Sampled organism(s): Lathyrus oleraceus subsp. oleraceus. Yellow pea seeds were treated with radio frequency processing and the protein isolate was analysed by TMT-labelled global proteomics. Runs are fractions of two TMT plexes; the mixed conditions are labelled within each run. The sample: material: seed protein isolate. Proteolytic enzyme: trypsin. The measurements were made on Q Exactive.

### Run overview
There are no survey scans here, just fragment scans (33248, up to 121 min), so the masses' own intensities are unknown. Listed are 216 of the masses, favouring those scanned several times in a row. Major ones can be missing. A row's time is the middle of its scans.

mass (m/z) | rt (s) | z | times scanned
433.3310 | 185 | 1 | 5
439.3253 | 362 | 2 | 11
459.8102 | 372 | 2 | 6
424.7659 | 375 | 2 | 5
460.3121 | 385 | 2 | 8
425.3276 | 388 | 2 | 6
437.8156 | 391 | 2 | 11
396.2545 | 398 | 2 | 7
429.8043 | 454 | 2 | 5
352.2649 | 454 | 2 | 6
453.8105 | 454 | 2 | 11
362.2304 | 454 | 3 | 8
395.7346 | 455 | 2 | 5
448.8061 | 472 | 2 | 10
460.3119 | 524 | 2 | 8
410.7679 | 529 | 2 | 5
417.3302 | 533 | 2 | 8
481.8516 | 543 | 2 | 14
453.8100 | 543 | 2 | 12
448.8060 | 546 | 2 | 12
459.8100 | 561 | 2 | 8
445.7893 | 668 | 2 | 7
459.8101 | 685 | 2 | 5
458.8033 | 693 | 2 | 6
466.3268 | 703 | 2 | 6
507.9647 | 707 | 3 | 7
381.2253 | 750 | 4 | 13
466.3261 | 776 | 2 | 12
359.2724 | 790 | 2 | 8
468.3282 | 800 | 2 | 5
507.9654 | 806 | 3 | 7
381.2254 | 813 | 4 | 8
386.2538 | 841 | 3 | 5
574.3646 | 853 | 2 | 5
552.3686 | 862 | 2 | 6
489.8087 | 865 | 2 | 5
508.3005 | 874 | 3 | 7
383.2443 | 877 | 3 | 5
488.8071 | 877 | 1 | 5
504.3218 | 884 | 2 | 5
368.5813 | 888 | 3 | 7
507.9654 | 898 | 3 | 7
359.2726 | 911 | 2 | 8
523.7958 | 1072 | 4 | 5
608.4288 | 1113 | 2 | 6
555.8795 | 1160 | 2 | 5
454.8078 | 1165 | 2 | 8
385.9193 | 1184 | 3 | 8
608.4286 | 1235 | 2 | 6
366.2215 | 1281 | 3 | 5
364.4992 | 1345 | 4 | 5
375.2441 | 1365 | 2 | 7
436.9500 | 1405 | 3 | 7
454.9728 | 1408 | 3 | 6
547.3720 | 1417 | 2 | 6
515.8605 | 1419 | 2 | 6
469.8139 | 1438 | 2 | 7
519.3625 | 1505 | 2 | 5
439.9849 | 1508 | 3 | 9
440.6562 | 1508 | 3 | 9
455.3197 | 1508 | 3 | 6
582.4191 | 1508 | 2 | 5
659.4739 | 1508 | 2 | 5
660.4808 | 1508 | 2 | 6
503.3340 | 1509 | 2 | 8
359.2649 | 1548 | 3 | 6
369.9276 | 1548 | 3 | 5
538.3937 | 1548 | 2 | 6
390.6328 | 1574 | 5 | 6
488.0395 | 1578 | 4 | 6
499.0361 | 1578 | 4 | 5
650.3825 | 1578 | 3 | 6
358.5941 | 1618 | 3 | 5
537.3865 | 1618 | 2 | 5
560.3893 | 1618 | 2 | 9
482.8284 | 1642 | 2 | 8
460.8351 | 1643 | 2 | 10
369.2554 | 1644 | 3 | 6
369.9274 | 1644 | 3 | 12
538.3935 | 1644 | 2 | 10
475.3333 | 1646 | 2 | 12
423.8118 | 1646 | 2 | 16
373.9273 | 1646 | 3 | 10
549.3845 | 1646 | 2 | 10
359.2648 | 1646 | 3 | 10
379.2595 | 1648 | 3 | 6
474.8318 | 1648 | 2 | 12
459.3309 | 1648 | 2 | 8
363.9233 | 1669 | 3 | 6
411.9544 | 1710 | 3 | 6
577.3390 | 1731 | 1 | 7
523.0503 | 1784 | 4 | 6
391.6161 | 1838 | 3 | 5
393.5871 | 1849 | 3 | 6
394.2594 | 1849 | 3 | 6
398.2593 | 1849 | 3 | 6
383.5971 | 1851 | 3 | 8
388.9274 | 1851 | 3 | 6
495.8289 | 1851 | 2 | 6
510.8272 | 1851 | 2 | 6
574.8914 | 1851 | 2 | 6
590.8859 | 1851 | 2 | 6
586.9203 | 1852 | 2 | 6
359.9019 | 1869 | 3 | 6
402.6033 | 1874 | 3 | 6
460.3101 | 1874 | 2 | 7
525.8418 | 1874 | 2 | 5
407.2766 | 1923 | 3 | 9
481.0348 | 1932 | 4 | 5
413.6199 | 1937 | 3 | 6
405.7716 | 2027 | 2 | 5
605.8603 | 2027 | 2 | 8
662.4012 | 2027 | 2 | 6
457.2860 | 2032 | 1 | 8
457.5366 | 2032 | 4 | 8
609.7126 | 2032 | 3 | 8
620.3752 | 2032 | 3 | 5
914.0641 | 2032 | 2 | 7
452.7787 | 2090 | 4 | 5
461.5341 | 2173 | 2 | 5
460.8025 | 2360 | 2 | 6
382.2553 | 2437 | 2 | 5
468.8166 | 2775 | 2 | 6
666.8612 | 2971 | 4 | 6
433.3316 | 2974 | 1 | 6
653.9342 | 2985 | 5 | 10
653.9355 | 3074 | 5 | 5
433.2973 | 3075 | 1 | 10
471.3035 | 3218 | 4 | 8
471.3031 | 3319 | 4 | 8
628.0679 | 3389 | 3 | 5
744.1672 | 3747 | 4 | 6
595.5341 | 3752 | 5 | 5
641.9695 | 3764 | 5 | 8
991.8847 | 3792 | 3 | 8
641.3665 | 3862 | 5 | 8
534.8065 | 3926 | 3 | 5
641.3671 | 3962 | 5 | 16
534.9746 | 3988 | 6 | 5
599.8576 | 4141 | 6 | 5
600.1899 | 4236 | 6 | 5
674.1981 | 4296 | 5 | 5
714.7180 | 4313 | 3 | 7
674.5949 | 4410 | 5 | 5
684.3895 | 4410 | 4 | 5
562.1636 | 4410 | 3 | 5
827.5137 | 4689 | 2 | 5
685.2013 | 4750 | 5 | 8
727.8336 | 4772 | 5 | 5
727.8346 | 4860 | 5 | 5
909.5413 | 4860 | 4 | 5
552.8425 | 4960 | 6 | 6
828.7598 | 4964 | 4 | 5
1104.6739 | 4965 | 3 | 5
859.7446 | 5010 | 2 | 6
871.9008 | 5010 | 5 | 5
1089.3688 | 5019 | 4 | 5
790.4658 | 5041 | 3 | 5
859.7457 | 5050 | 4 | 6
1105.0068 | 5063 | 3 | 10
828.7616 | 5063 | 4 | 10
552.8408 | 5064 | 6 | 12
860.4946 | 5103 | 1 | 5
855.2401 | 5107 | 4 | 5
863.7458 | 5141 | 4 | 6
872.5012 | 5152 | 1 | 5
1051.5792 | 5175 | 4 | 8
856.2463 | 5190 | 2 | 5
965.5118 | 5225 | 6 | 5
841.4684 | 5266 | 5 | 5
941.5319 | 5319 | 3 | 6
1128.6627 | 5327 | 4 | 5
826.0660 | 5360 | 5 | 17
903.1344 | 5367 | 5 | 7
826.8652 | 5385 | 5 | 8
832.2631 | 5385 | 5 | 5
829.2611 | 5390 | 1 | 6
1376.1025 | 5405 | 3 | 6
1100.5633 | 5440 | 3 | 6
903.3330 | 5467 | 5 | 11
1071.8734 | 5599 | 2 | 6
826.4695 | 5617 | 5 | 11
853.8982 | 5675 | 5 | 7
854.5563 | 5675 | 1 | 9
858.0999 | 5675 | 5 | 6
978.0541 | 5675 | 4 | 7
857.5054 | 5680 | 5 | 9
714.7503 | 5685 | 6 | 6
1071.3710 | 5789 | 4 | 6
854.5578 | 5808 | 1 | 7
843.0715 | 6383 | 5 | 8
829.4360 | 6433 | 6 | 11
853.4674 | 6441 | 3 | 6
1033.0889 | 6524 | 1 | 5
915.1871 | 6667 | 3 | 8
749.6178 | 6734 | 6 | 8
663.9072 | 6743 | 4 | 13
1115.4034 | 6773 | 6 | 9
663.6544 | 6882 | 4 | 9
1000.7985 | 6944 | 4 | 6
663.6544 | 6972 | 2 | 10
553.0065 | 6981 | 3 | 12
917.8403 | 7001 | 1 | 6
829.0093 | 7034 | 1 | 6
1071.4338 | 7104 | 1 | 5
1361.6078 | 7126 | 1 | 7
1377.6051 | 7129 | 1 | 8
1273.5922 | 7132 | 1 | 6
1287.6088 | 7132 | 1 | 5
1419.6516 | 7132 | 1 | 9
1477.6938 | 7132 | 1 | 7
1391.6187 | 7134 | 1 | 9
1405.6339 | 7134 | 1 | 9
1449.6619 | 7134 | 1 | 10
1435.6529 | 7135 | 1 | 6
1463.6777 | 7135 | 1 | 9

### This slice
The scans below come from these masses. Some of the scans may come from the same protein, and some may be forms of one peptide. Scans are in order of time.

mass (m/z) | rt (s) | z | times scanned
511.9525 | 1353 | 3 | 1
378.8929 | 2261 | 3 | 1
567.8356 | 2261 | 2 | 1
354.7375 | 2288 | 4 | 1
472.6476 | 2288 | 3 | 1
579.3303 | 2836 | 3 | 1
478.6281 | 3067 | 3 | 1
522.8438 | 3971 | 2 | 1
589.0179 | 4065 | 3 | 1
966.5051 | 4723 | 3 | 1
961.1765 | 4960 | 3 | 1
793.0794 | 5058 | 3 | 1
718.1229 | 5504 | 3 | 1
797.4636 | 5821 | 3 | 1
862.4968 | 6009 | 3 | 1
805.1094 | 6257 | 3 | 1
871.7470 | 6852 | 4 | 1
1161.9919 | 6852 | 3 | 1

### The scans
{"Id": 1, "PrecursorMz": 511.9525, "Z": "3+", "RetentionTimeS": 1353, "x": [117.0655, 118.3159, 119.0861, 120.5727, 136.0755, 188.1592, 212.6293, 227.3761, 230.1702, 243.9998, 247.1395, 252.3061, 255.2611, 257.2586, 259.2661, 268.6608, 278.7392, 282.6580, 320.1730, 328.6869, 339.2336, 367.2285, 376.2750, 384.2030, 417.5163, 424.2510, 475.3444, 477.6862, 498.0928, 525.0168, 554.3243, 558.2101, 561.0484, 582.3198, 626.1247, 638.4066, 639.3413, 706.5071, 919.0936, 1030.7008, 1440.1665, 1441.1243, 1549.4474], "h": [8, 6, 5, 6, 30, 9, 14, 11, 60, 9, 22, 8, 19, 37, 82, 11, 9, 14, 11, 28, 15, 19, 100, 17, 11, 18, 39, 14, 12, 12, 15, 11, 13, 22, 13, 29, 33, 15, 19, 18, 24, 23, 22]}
Matched peaks: 136.0755 is imm Y, 212.6293 is b2++, 230.1702 is tag ion, 247.1395 is b3-H2O++, 282.6580 is b4-H2O++, 320.1730 is b5++, 339.2336 is a1, 367.2285 is b1, 376.2750 is y1, 384.2030 is b6++, 424.2510 is b2, 475.3444 is y2, 554.3243 is a4, 582.3198 is b4, 638.4066 is y3, 639.3413 is b5
Rank 1: (tmt)-HGSAGQEYVK(tmt) (confidence 99%)

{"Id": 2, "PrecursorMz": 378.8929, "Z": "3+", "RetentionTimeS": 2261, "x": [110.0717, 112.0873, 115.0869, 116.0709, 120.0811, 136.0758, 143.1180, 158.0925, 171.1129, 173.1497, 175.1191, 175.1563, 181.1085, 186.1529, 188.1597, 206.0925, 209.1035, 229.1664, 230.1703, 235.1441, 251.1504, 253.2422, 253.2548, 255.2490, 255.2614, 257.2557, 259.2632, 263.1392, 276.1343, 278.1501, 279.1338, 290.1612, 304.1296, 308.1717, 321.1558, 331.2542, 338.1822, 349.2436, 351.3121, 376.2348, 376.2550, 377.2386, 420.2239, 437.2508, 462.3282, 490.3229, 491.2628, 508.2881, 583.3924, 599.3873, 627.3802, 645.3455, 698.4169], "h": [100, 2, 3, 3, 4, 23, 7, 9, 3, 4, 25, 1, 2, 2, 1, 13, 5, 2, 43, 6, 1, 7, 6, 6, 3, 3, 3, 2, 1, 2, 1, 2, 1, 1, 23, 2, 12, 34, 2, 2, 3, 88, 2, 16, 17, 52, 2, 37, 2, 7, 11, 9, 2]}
Matched peaks: 110.0717 is imm H, 112.0873 is imm R-NH3, 120.0811 is imm F, 136.0758 is imm Y, 143.1180 is internal AV-CO, 158.0925 is y1-NH3, 171.1129 is internal AV, 175.1191 is y1, 181.1085 is internal HA-CO, 209.1035 is internal HA, 230.1703 is tag ion, 235.1441 is internal VY-CO, 251.1504 is internal LH, 263.1392 is internal VY, 308.1717 is internal HAV, 321.1558 is y2-NH3, 338.1822 is y2, 349.2436 is a1, 377.2386 is b1, 420.2239 is y3-NH3, 437.2508 is y3, 462.3282 is a2, 490.3229 is b2, 491.2628 is y4-NH3, 508.2881 is y4, 599.3873 is a3, 627.3802 is b3, 645.3455 is y5, 698.4169 is b4
Rank 1: (tmt)-FLHAVYR (confidence 99%)

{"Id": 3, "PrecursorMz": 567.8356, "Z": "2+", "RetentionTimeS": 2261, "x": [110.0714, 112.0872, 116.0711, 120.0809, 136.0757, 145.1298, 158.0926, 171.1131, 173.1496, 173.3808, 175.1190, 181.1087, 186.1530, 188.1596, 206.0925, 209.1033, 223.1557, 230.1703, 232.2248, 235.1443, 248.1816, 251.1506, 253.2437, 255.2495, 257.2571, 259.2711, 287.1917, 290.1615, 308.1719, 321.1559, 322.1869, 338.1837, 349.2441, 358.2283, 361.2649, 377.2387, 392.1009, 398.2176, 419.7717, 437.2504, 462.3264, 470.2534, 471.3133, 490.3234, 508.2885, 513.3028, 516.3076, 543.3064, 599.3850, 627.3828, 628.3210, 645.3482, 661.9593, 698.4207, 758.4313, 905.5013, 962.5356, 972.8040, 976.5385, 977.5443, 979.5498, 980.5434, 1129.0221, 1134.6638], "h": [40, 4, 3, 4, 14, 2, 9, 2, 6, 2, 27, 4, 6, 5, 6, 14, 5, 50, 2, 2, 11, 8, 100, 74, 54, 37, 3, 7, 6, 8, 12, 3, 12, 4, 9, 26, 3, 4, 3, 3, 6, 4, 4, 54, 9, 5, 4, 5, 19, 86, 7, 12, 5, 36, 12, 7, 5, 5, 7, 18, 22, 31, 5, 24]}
The same neutral mass as scan 2, at another charge and at about the same time. Shared peaks include that scan's b2, b3, b4, y1, y2, y3, y4 and y5.
Matched peaks: 110.0714 is imm H, 112.0872 is imm R-NH3, 120.0809 is imm F, 136.0757 is imm Y, 158.0926 is y1-NH3, 175.1190 is y1, 230.1703 is tag ion, 308.1719 is internal HAV, 321.1559 is y2-NH3, 322.1869 is internal LHA, 338.1837 is y2, 349.2441 is a1, 377.2387 is b1, 437.2504 is y3, 462.3264 is a2, 490.3234 is b2, 508.2885 is y4, 599.3850 is a3, 627.3828 is b3, 628.3210 is y5-NH3, 645.3482 is y5, 698.4207 is b4, 758.4313 is y6, 1134.6638 is p
Rank 1: (tmt)-FLHAVYR (confidence 99%)

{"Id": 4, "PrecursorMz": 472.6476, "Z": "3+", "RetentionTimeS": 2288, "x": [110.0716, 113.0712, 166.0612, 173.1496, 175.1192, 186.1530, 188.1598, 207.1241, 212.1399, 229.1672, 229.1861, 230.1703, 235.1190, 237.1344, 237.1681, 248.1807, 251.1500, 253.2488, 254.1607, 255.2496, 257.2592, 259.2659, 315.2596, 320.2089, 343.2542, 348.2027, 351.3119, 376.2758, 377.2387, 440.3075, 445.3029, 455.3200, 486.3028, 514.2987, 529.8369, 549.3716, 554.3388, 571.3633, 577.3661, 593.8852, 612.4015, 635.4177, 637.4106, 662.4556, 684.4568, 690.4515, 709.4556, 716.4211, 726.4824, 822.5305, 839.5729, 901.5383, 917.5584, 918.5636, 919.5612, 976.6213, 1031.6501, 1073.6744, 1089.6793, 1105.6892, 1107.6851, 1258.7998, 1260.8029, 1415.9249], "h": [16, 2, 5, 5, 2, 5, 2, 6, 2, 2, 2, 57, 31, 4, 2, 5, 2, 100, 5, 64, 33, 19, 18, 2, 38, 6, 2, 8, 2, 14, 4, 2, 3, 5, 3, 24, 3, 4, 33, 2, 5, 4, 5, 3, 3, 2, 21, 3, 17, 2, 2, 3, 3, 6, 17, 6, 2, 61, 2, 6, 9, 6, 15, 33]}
Matched peaks: 110.0716 is imm H, 230.1703 is tag ion, 237.1681 is y2++, 315.2596 is a1, 343.2542 is b1, 348.2027 is internal PHI, 376.2758 is y1, 440.3075 is b2, 455.3200 is y2-H2O, 549.3716 is a3, 577.3661 is b3, 612.4015 is y3-NH3, 662.4556 is a4, 690.4515 is b4, 709.4556 is y4-NH3, 726.4824 is y4, 839.5729 is y5, 976.6213 is y6, 1073.6744 is y7, 1415.9249 is p
Rank 1: (tmt)-LPHIPRPK(tmt) (confidence 99%)

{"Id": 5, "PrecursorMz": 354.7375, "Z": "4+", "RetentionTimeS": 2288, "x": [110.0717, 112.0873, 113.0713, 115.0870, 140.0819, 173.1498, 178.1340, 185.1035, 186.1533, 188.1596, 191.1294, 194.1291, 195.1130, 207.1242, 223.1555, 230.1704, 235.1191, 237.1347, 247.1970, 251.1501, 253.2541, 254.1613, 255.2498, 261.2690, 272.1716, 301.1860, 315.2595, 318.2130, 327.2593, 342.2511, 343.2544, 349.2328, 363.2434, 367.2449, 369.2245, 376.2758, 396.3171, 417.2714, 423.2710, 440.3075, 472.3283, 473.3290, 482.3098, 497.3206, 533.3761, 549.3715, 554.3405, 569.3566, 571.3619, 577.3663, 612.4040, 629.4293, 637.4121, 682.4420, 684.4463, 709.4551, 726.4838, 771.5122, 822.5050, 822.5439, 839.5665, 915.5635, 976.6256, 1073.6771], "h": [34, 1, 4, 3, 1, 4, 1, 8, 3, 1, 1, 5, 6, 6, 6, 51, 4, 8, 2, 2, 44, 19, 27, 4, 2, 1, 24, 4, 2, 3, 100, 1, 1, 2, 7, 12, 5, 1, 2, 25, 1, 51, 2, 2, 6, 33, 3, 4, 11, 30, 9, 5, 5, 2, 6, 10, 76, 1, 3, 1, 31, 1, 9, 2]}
Same neutral mass as scan 4, in a different charge state and at about the same time. Shared peaks include that scan's b1, b2, b3, y1, y4, y5, y6 and y7.
Matched peaks: 110.0717 is imm H, 112.0873 is imm R-NH3, 207.1242 is internal PH-CO, 223.1555 is internal HI-CO, 230.1704 is tag ion, 235.1191 is internal PH, 251.1501 is internal HI, 254.1613 is internal PR, 315.2595 is a1, 343.2544 is b1, 367.2449 is internal IPR, 376.2758 is y1, 440.3075 is b2, 473.3290 is y2, 549.3715 is a3, 577.3663 is b3, 612.4040 is y3-NH3, 629.4293 is y3, 709.4551 is y4-NH3, 726.4838 is y4, 822.5439 is y5-NH3, 839.5665 is y5, 976.6256 is y6, 1073.6771 is y7
Rank 1: (tmt)-LPHIPRPK(tmt) (confidence 99%)

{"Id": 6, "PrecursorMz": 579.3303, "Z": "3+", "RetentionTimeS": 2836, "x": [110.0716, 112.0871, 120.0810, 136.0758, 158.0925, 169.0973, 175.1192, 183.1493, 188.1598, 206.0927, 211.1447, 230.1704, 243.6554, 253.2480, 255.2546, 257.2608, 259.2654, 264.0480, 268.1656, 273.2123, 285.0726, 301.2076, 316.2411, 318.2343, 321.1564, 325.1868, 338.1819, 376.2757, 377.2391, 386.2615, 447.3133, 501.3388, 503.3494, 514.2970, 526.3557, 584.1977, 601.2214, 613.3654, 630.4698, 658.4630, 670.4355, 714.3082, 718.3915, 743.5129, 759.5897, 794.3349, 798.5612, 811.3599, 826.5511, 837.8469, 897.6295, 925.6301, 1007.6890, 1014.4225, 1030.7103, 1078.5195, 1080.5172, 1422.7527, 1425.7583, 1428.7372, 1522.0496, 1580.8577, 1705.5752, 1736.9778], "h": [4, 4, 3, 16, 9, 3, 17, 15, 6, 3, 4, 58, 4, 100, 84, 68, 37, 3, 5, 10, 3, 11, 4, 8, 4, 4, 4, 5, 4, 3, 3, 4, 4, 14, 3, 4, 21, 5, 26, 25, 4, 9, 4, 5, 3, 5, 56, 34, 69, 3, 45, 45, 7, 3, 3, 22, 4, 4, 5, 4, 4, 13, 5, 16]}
Matched peaks: 112.0871 is imm R-NH3, 136.0758 is imm Y, 158.0925 is y1-NH3, 175.1192 is y1, 230.1704 is tag ion, 264.0480 is internal GGC[+45.9877], 268.1656 is internal PAV, 273.2123 is a1, 301.2076 is b1, 321.1564 is y2-NH3, 325.1868 is internal PIGG, 338.1819 is y2, 526.3557 is internal K[+229.1629]PA, 584.1977 is y5-NH3, 601.2214 is y5, 630.4698 is a2, 658.4630 is b2, 714.3082 is y6, 718.3915 is y11++, 794.3349 is y7-NH3, 798.5612 is a4, 811.3599 is y7, 826.5511 is b4, 897.6295 is a5, 925.6301 is b5, 1078.5195 is y10
Rank 1: [+229.1629]-AK[+229.1629]PAVPIGGC[+45.9877]YR (confidence 90%)

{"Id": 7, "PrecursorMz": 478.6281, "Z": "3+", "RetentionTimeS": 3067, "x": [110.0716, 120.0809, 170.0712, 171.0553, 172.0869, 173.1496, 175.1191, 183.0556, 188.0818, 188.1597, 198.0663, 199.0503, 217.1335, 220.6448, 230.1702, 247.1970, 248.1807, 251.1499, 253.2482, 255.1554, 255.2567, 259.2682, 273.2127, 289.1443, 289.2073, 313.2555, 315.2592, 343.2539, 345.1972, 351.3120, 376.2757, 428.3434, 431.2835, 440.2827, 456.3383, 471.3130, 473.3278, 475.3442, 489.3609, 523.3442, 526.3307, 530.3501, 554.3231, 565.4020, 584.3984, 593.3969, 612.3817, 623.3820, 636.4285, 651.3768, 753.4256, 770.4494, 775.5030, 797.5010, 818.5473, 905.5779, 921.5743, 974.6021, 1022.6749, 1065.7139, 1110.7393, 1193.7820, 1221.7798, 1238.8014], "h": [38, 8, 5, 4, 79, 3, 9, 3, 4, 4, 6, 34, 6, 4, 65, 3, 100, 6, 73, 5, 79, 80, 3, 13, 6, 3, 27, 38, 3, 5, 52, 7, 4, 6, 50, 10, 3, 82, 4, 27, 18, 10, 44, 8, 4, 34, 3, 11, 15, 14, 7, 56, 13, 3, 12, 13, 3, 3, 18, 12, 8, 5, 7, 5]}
Matched peaks: nothing assigned
Rank 1: no peptide assigned

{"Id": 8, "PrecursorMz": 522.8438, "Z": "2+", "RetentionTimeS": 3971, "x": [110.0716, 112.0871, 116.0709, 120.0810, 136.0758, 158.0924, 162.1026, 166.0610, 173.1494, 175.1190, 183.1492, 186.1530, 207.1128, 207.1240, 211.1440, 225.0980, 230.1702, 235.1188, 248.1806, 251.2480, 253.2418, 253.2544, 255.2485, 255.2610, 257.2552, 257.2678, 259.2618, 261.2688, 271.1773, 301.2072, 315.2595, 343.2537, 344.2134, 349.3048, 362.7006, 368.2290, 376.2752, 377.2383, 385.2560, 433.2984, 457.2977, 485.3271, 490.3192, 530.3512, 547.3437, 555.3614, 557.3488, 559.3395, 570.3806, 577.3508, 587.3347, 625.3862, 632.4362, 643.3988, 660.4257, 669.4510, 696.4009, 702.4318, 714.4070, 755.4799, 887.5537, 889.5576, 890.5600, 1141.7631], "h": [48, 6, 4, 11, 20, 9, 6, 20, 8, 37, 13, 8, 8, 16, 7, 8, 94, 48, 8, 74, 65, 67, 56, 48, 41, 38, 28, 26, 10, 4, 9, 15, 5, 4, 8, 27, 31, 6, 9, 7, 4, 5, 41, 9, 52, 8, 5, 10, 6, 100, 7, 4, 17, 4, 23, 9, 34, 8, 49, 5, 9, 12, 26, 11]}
Matched peaks: 112.0871 is imm R-NH3, 120.0810 is imm F, 158.0924 is y1-NH3, 175.1190 is y1, 230.1702 is tag ion, 271.1773 is y2-NH3, 315.2595 is a1, 343.2537 is b1, 368.2290 is y3-NH3, 385.2560 is y3, 490.3192 is b2, 547.3437 is b3, 555.3614 is y5, 632.4362 is a4, 660.4257 is b4, 702.4318 is y6
Rank 1: (tmt)-LFGIPLR (confidence 95%)

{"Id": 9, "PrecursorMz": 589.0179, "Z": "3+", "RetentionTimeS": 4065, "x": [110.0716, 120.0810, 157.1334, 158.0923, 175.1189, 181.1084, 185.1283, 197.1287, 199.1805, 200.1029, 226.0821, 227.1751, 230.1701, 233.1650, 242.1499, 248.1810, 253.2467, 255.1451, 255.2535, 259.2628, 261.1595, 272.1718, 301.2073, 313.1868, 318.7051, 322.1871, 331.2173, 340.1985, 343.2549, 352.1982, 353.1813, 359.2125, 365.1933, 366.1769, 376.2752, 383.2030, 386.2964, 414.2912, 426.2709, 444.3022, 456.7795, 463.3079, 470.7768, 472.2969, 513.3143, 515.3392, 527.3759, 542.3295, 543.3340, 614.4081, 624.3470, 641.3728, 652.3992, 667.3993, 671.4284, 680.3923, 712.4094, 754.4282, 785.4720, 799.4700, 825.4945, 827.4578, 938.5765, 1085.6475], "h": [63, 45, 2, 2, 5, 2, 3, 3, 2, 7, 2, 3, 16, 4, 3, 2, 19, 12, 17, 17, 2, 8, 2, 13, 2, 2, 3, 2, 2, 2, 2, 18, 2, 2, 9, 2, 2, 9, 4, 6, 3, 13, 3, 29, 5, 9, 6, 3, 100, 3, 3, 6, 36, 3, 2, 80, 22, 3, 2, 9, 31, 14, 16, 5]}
Matched peaks: 110.0716 is imm H, 120.0810 is imm F, 157.1334 is internal IA-CO, 158.0923 is y1-NH3, 175.1189 is y1, 185.1283 is internal IA, 199.1805 is internal IL-CO, 200.1029 is internal AQ, 227.1751 is internal IL, 230.1701 is tag ion, 233.1650 is internal FI-CO, 242.1499 is internal QI, 255.1451 is y2-NH3, 261.1595 is internal FI, 272.1718 is y2, 313.1868 is internal LAQ, 322.1871 is internal IAH, 331.2173 is a1, 359.2125 is b1, 383.2030 is y3-NH3, 426.2709 is internal ILAQ, 444.3022 is a2, 470.7768 is b6++, 472.2969 is b2, 513.3143 is y4, 515.3392 is a3, 543.3340 is b3, 624.3470 is y5-NH3, 641.3728 is y5, 652.3992 is a4, 680.3923 is b4, 712.4094 is y6, 799.4700 is a5, 825.4945 is y7, 827.4578 is b5, 938.5765 is y8, 1085.6475 is y9
Rank 1: (tmt)-EIAHFILAQIQPR (confidence 99%)

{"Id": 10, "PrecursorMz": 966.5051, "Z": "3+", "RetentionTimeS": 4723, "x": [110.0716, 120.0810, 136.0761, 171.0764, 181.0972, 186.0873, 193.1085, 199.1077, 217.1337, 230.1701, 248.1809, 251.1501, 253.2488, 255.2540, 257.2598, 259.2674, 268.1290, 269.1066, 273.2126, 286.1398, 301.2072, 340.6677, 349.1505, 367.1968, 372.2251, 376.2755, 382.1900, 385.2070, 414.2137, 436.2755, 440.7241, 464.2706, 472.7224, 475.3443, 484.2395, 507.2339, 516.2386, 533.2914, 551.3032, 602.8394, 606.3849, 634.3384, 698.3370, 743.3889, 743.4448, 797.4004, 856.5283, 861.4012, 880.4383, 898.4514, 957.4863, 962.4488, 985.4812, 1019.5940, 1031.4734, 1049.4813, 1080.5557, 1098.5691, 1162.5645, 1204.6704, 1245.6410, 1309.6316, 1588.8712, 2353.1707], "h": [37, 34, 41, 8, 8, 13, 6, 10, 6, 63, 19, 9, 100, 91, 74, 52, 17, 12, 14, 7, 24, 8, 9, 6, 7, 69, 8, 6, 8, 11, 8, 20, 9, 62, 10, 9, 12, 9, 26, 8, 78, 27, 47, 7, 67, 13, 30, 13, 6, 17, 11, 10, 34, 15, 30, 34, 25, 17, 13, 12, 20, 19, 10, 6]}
Matched peaks: 110.0716 is imm H, 120.0810 is imm F, 136.0761 is imm Y, 181.0972 is internal PT-H2O, 186.0873 is internal GQ, 199.1077 is internal PT, 230.1701 is tag ion, 251.1501 is internal LH, 268.1290 is internal PTS-H2O, 269.1066 is internal HM, 273.2126 is a1, 286.1398 is internal PTS, 301.2072 is b1, 349.1505 is internal GQY, 372.2251 is y4++, 376.2755 is y1, 382.1900 is internal LHM, 385.2070 is internal PTSV, 414.2137 is internal YLH, 436.2755 is a2, 464.2706 is b2, 475.3443 is y2, 533.2914 is b3-H2O, 551.3032 is b3, 602.8394 is y8++, 606.3849 is y3, 634.3384 is b4-CH4SO, 698.3370 is b4, 743.4448 is y4, 797.4004 is b5-CH4SO, 856.5283 is y5, 861.4012 is b5, 898.4514 is b6-CH4SO, 962.4488 is b6, 985.4812 is b7-CH4SO, 1019.5940 is y6, 1031.4734 is b7-H2O, 1049.4813 is b7, 1098.5691 is b8-CH4SO, 1162.5645 is b8, 1204.6704 is y8, 1245.6410 is b9-CH4SO, 1309.6316 is b9, 1588.8712 is y12
Rank 1: (tmt)-AYSM(ox)YTSIFPTSVGQYLHMVK(tmt) (confidence 99%)

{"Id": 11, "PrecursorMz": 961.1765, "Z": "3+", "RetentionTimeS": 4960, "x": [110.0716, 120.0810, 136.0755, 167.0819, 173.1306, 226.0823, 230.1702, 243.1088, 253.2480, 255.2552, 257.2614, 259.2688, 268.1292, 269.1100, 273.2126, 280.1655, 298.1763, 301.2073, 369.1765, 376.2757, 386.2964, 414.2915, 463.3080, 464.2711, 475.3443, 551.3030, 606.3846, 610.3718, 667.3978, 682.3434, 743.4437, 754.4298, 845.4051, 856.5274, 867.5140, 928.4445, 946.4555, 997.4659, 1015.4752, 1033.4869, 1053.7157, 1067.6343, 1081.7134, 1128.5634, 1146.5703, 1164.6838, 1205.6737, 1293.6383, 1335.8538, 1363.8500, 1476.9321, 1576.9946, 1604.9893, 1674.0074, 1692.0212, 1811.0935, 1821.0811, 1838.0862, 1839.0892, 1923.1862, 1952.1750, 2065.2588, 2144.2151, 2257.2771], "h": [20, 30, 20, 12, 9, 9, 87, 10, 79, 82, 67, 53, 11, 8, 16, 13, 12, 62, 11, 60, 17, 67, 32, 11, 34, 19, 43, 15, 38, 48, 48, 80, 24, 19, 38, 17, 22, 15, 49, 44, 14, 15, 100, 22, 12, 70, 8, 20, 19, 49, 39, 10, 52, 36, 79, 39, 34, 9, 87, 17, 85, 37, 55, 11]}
Compared with scan 10, this peptide measures about 15.99 Da lighter. Shared peaks include that scan's b1, b2, b3, y1, y2, y3, y4 and y5. Shifted by that mass: that scan's b4 to 682.3434, b5 to 845.4051, b6 to 946.4555, b7 to 1033.4869, b8 to 1146.5703.
Matched peaks: 110.0716 is imm H, 120.0810 is imm F, 136.0755 is imm Y, 230.1702 is tag ion, 273.2126 is a1, 301.2073 is b1, 376.2757 is y1, 464.2711 is b2, 475.3443 is y2, 551.3030 is b3, 606.3846 is y3, 682.3434 is b4, 743.4437 is y4, 845.4051 is b5, 856.5274 is y5, 928.4445 is b6-H2O, 946.4555 is b6, 1015.4752 is b7-H2O, 1033.4869 is b7, 1128.5634 is b8-H2O, 1146.5703 is b8, 1293.6383 is b9
Rank 1: (tmt)-AYSMYTSIFPTSVGQYLHMVK(tmt) (confidence 99%)

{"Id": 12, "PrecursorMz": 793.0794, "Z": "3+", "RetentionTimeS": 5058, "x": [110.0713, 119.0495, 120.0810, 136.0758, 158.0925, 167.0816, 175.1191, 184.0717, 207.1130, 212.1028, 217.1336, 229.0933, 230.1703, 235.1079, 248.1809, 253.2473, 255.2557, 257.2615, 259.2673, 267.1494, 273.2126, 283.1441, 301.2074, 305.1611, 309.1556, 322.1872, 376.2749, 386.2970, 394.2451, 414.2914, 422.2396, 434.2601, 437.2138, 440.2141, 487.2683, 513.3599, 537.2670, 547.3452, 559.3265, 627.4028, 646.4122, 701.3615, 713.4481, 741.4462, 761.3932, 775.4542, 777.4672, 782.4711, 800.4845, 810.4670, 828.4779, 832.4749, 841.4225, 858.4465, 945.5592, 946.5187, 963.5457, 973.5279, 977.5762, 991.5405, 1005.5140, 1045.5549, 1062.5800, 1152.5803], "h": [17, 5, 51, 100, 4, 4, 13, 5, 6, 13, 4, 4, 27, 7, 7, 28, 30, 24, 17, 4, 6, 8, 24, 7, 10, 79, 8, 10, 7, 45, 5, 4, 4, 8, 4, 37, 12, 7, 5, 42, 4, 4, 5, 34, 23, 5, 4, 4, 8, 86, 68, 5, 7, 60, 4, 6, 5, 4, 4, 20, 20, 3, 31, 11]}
Matched peaks: 120.0810 is imm F, 136.0758 is imm Y, 158.0925 is y1-NH3, 175.1191 is y1, 207.1130 is internal YA-CO, 212.1028 is internal PN, 229.0933 is internal NN, 230.1703 is tag ion, 235.1079 is internal YA, 273.2126 is a1, 301.2074 is b1, 305.1611 is y2-NH3, 309.1556 is internal PPN, 322.1872 is y2, 386.2970 is a2, 414.2914 is b2, 422.2396 is internal PPNI, 437.2138 is y3, 440.2141 is internal PNID, 513.3599 is b3, 537.2670 is internal PPNID, 627.4028 is b4, 713.4481 is a5, 741.4462 is b5, 761.3932 is y6, 800.4845 is a6, 810.4670 is b6-H2O, 828.4779 is b6, 841.4225 is y7-NH3, 858.4465 is y7, 963.5457 is a7, 973.5279 is b7-H2O, 991.5405 is b7, 1005.5140 is y8, 1045.5549 is b8-NH3, 1062.5800 is b8, 1152.5803 is y9
Rank 1: (tmt)-AIVNNSYAYFFPPNIDFR (confidence 99%)

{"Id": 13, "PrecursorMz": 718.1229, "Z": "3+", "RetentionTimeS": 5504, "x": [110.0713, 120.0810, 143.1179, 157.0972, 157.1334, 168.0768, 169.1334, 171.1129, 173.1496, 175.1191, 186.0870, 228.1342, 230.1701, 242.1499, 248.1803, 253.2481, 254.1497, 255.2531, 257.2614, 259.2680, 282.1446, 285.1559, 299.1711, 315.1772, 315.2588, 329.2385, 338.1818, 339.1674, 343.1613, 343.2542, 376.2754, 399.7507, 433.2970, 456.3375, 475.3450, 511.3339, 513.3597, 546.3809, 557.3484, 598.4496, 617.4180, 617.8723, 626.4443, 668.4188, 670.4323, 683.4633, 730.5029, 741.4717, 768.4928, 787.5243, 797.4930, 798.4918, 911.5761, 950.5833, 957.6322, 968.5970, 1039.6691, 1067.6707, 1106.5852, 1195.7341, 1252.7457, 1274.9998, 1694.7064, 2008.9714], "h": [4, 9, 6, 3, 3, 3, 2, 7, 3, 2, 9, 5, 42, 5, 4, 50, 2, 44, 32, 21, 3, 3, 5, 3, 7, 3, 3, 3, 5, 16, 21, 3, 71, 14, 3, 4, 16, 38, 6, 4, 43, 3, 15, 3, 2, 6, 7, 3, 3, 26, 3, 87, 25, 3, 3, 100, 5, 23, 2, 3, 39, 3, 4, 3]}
Matched peaks: 143.1179 is internal LG-CO, 157.0972 is internal GV, 171.1129 is internal LG, 186.0870 is internal QG, 228.1342 is internal VQ, 230.1701 is tag ion, 242.1499 is internal GIA, 285.1559 is internal GVQ, 299.1711 is internal QGI, 315.2588 is a1, 343.1613 is internal GLGD, 343.2542 is b1, 376.2754 is y1, 433.2970 is y2, 456.3375 is b2, 513.3597 is b3, 546.3809 is y3, 598.4496 is a4, 617.4180 is y4, 626.4443 is b4, 683.4633 is b5, 730.5029 is y5, 787.5243 is y6, 798.4918 is b6, 911.5761 is b7, 950.5833 is b8-H2O, 957.6322 is y8, 968.5970 is b8, 1039.6691 is a9, 1067.6707 is b9, 1195.7341 is b10, 1252.7457 is b11
Rank 1: (tmt)-ILGLGDLGVQGIGIAIGK(tmt) (confidence 99%)

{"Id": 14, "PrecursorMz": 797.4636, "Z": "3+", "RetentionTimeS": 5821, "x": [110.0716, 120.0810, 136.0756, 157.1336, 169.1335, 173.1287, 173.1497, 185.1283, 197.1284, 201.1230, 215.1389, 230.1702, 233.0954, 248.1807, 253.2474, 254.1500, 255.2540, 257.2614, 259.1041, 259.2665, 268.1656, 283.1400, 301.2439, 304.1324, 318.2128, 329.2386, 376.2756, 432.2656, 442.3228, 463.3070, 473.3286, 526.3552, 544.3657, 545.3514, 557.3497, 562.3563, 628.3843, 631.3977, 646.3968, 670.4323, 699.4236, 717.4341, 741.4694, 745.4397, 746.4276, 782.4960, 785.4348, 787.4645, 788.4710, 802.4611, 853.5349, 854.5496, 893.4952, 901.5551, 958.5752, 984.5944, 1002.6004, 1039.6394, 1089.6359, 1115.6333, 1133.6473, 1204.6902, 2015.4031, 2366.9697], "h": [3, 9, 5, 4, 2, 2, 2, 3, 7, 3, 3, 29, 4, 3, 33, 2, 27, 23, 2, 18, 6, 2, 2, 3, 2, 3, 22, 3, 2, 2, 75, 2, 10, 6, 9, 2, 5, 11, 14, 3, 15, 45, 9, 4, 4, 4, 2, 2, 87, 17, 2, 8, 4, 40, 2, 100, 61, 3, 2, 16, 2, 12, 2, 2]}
Matched peaks: 157.1336 is internal AL-CO, 173.1287 is internal SL-CO, 185.1283 is internal AL, 197.1284 is internal TL-H2O, 201.1230 is internal SL, 215.1389 is internal TL, 230.1702 is tag ion, 233.0954 is internal TM, 259.1041 is internal GNS, 304.1324 is internal TMA, 376.2756 is y1, 432.2656 is b2, 473.3286 is y2, 526.3552 is y3-H2O, 544.3657 is y3, 545.3514 is b3, 628.3843 is b4-H2O, 631.3977 is y4, 646.3968 is b4, 699.4236 is b5-H2O, 717.4341 is b5, 745.4397 is y5, 785.4348 is y6-NH3, 788.4710 is b6, 802.4611 is y6, 901.5551 is b7, 984.5944 is b8-H2O, 1002.6004 is b8, 1115.6333 is b9-H2O, 1133.6473 is b9, 1204.6902 is b10
Rank 1: (tmt)-TTLTAALTMALASLGNSAPK(tmt) (confidence 99%)

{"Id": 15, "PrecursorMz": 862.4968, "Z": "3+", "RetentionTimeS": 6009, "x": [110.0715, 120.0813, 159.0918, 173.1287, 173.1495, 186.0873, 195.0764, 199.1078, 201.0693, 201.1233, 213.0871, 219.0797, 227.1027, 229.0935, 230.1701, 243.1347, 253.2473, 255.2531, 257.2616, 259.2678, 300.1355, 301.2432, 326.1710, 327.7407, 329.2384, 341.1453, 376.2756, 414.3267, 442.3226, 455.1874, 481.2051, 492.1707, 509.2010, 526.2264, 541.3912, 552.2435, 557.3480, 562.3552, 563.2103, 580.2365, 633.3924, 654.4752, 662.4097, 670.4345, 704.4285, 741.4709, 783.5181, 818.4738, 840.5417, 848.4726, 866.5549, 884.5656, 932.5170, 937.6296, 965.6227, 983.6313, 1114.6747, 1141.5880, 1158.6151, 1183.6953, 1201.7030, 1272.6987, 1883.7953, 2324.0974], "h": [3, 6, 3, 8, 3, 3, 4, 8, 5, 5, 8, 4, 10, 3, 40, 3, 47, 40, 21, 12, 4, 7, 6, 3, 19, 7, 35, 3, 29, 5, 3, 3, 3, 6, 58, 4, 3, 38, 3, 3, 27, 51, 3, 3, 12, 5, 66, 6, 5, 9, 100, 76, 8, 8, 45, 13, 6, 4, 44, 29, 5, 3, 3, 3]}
Matched peaks: 159.0918 is imm W, 173.1287 is internal TV-CO, 186.0873 is internal NA, 199.1078 is internal PE-CO, 201.0693 is internal MS-H2O, 201.1233 is internal TV, 219.0797 is internal MS, 227.1027 is internal PE, 229.0935 is internal NN, 230.1701 is tag ion, 243.1347 is internal LE, 301.2432 is a1, 329.2384 is b1, 341.1453 is internal PEN, 376.2756 is y1, 414.3267 is a2, 442.3226 is b2, 455.1874 is internal PENN, 526.2264 is internal PENNA, 541.3912 is b3, 562.3552 is y2, 633.3924 is y3, 654.4752 is b4, 704.4285 is y4, 783.5181 is b5, 818.4738 is y5, 866.5549 is b6-H2O, 884.5656 is b6, 932.5170 is y6, 965.6227 is b7-H2O, 983.6313 is b7, 1114.6747 is b8, 1141.5880 is y8-NH3, 1158.6151 is y8, 1183.6953 is b9-H2O, 1201.7030 is b9
Rank 1: (tmt)-VIVLETVMSIIPENNAAWK(tmt) (confidence 99%)

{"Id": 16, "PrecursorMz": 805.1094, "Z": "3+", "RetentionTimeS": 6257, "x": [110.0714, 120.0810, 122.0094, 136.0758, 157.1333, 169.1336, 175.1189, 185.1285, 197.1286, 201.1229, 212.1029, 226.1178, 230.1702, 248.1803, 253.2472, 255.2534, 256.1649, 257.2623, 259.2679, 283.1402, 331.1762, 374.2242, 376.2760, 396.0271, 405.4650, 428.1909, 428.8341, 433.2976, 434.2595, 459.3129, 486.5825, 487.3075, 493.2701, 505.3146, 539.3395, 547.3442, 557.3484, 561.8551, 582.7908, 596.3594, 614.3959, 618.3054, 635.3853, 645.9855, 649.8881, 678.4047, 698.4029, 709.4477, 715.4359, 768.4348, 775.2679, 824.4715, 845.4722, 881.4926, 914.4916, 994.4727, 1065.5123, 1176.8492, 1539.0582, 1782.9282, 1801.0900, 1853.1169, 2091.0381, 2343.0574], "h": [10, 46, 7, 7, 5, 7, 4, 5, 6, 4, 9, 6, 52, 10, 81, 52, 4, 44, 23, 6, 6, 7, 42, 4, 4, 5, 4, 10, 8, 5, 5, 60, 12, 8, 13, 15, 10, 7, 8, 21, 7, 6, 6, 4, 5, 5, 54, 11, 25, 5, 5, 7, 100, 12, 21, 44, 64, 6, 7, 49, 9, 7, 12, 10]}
Matched peaks: 120.0810 is imm F, 136.0758 is imm Y, 157.1333 is internal AL-CO, 185.1285 is internal AL, 212.1029 is internal PN, 230.1702 is tag ion, 256.1649 is internal ALA, 374.2242 is b2, 376.2760 is y1, 459.3129 is a3, 487.3075 is b3, 539.3395 is y2, 596.3594 is y3, 698.4029 is b5, 709.4477 is y4, 824.4715 is y5, 845.4722 is b6, 881.4926 is y6, 994.4727 is b7, 1065.5123 is b8
Rank 1: [+229.1629]-SGIPNFC[+45.9877]AVALALGDLGYK[+229.1629] (confidence 90%)

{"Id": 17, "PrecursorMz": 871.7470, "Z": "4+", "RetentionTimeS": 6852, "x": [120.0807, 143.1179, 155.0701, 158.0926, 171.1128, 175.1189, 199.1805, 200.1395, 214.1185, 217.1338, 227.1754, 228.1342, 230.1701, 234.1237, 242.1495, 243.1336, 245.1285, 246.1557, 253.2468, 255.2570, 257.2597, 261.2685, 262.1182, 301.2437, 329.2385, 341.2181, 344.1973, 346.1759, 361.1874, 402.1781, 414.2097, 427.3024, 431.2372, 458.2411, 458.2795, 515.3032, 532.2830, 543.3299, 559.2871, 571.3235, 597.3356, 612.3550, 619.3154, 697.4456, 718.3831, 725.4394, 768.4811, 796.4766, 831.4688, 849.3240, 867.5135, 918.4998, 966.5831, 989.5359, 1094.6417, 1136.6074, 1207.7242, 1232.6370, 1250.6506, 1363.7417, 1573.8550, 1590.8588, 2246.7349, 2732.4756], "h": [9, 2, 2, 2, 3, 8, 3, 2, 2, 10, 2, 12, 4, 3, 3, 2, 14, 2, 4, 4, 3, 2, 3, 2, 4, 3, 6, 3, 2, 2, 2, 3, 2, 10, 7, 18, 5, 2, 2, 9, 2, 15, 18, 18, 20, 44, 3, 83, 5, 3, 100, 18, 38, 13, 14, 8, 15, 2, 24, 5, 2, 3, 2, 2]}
Matched peaks: 120.0807 is imm F, 143.1179 is internal AV-CO, 158.0926 is y1-NH3, 171.1128 is internal AV, 175.1189 is y1, 199.1805 is internal LL-CO, 200.1395 is internal VQ-CO, 214.1185 is internal VN, 217.1338 is internal PF-CO, 227.1754 is internal LL, 228.1342 is internal VQ, 230.1701 is tag ion, 234.1237 is internal NF-CO, 242.1495 is internal QL, 243.1336 is internal LE, 245.1285 is internal PF, 246.1557 is y2, 262.1182 is internal NF, 301.2437 is a1, 329.2385 is b1, 341.2181 is internal VQL, 344.1973 is internal PFV, 346.1759 is internal TPF, 361.1874 is internal FVN, 414.2097 is y4-NH3, 431.2372 is y4, 458.2411 is internal PFVN, 458.2795 is b2, 515.3032 is b3, 532.2830 is y5, 571.3235 is internal PFVNL, 612.3550 is b4, 619.3154 is y6, 697.4456 is a5, 718.3831 is y7, 725.4394 is b5, 768.4811 is a6, 796.4766 is b6, 831.4688 is y8, 867.5135 is b7, 918.4998 is y9, 966.5831 is b8, 989.5359 is y10, 1094.6417 is b9, 1136.6074 is y11, 1207.7242 is b10, 1232.6370 is y12-H2O, 1250.6506 is y12, 1363.7417 is y13, 1590.8588 is y15
Rank 1: (tmt)-VEGPIAAVQLLETPFVNLINFASLVSTNAAR (confidence 99%)

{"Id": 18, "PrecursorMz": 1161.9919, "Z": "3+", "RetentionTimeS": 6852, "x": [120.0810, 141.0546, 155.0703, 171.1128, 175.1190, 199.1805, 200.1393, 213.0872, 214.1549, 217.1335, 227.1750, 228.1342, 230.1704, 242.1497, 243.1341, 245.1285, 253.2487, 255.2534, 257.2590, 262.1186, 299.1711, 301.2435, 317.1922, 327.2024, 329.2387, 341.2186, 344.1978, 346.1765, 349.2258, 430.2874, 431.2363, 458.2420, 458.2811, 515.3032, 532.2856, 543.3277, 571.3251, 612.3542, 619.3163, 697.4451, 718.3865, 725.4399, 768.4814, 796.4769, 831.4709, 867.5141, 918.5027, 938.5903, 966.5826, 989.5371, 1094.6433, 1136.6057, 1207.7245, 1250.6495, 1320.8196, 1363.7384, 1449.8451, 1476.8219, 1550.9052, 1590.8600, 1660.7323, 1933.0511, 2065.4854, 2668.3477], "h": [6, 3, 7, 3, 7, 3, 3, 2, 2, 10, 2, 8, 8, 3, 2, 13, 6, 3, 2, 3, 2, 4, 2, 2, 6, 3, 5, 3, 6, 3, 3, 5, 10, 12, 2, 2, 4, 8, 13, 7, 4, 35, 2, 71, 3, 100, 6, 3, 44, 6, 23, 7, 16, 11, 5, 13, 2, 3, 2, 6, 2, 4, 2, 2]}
The same neutral mass as scan 17, in a different charge state and at about the same time. The peaks in common include that scan's y7, y8, y9, y10, y11, y12, y13 and y15.
Matched peaks: 120.0810 is imm F, 171.1128 is internal AV, 175.1190 is y1, 199.1805 is internal LL-CO, 200.1393 is internal VQ-CO, 214.1549 is internal QL-CO, 217.1335 is internal PF-CO, 227.1750 is internal LL, 228.1342 is internal VQ, 230.1704 is tag ion, 242.1497 is internal QL, 243.1341 is internal LE, 245.1285 is internal PF, 262.1186 is internal NF, 299.1711 is internal AVQ, 301.2435 is a1, 317.1922 is y3, 327.2024 is internal VNL, 329.2387 is b1, 341.2186 is internal VQL, 344.1978 is internal PFV, 346.1765 is internal TPF, 430.2874 is a2, 431.2363 is y4, 458.2420 is internal PFVN, 458.2811 is b2, 515.3032 is b3, 532.2856 is y5, 571.3251 is internal PFVNL, 612.3542 is b4, 619.3163 is y6, 697.4451 is a5, 718.3865 is y7, 725.4399 is b5, 768.4814 is a6, 796.4769 is b6, 831.4709 is y8, 867.5141 is b7, 918.5027 is y9, 938.5903 is a8, 966.5826 is b8, 989.5371 is y10, 1094.6433 is b9, 1136.6057 is y11, 1207.7245 is b10, 1250.6495 is y12, 1320.8196 is b11, 1363.7384 is y13, 1449.8451 is b12, 1476.8219 is y14, 1550.9052 is b13, 1590.8600 is y15
Rank 1: (tmt)-VEGPIAAVQLLETPFVNLINFASLVSTNAAR (confidence 99%)

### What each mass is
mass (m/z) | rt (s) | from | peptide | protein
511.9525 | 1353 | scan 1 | (tmt)-HGSAGQEYVK(tmt) | Dhn2
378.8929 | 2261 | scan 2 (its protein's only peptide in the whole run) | (tmt)-FLHAVYR | Lactoylglutathione lyase (A0A9D5BP87) (rests on one peptide)
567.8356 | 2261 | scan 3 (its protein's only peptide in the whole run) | (tmt)-FLHAVYR | Lactoylglutathione lyase (A0A9D5BP87) (rests on one peptide)
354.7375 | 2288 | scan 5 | (tmt)-LPHIPRPK(tmt) | Ribosomal protein (A0A9D5AKQ6)
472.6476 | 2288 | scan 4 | (tmt)-LPHIPRPK(tmt) | Ribosomal protein (A0A9D5AKQ6)
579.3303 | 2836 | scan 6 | [+229.1629]-AK[+229.1629]PAVPIGGC[+45.9877]YR | Glucose-1-phosphate adenylyltransferase (A0A9D4WIQ9)
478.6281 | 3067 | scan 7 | not assigned | -
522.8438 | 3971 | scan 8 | (tmt)-LFGIPLR | Nicotinate phosphoribosyltransferase (A0A9D4XFS7)
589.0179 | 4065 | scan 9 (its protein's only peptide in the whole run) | (tmt)-EIAHFILAQIQPR | COP9 signalosome complex subunit 4 (A0A9D4VTR6) (rests on one peptide)
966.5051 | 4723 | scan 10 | (tmt)-AYSM(ox)YTSIFPTSVGQYLHMVK(tmt) | Transmembrane protein (A0A9D5A412)
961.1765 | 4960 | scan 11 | (tmt)-AYSMYTSIFPTSVGQYLHMVK(tmt) | Transmembrane protein (A0A9D5A412)
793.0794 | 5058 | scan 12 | (tmt)-AIVNNSYAYFFPPNIDFR | Transmembrane protein (A0A9D5A412)
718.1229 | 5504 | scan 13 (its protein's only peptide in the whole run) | (tmt)-ILGLGDLGVQGIGIAIGK(tmt) | Malic enzyme (A0A9D4XKS9) (rests on one peptide)
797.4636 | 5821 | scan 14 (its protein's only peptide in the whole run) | (tmt)-TTLTAALTMALASLGNSAPK(tmt) | Elongation factor Tu (A0A9D4WT90) (rests on one peptide)
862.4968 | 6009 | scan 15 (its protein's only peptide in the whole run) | (tmt)-VIVLETVMSIIPENNAAWK(tmt) | caffeate O-methyltransferase (A0A9D4XRZ6) (rests on one peptide)
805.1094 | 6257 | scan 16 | [+229.1629]-SGIPNFC[+45.9877]AVALALGDLGYK[+229.1629] | Nicotinate phosphoribosyltransferase (A0A9D4XFS7)
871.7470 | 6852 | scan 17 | (tmt)-VEGPIAAVQLLETPFVNLINFASLVSTNAAR | Nicotinate phosphoribosyltransferase (A0A9D4XFS7)
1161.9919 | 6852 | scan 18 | (tmt)-VEGPIAAVQLLETPFVNLINFASLVSTNAAR | Nicotinate phosphoribosyltransferase (A0A9D4XFS7)

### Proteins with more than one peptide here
- Scans 8, 16, 17 and 18: 3 peptides of Nicotinate phosphoribosyltransferase (KIW84_042641, A0A9D4XFS7). These scans cover residues 136-166, 214-220 and 306-324 of its 557 residues.
- Scans 10, 11 and 12: 2 peptides of Transmembrane protein (KIW84_076844, A0A9D5A412). These scans cover residues 58-96 of its 144 residues.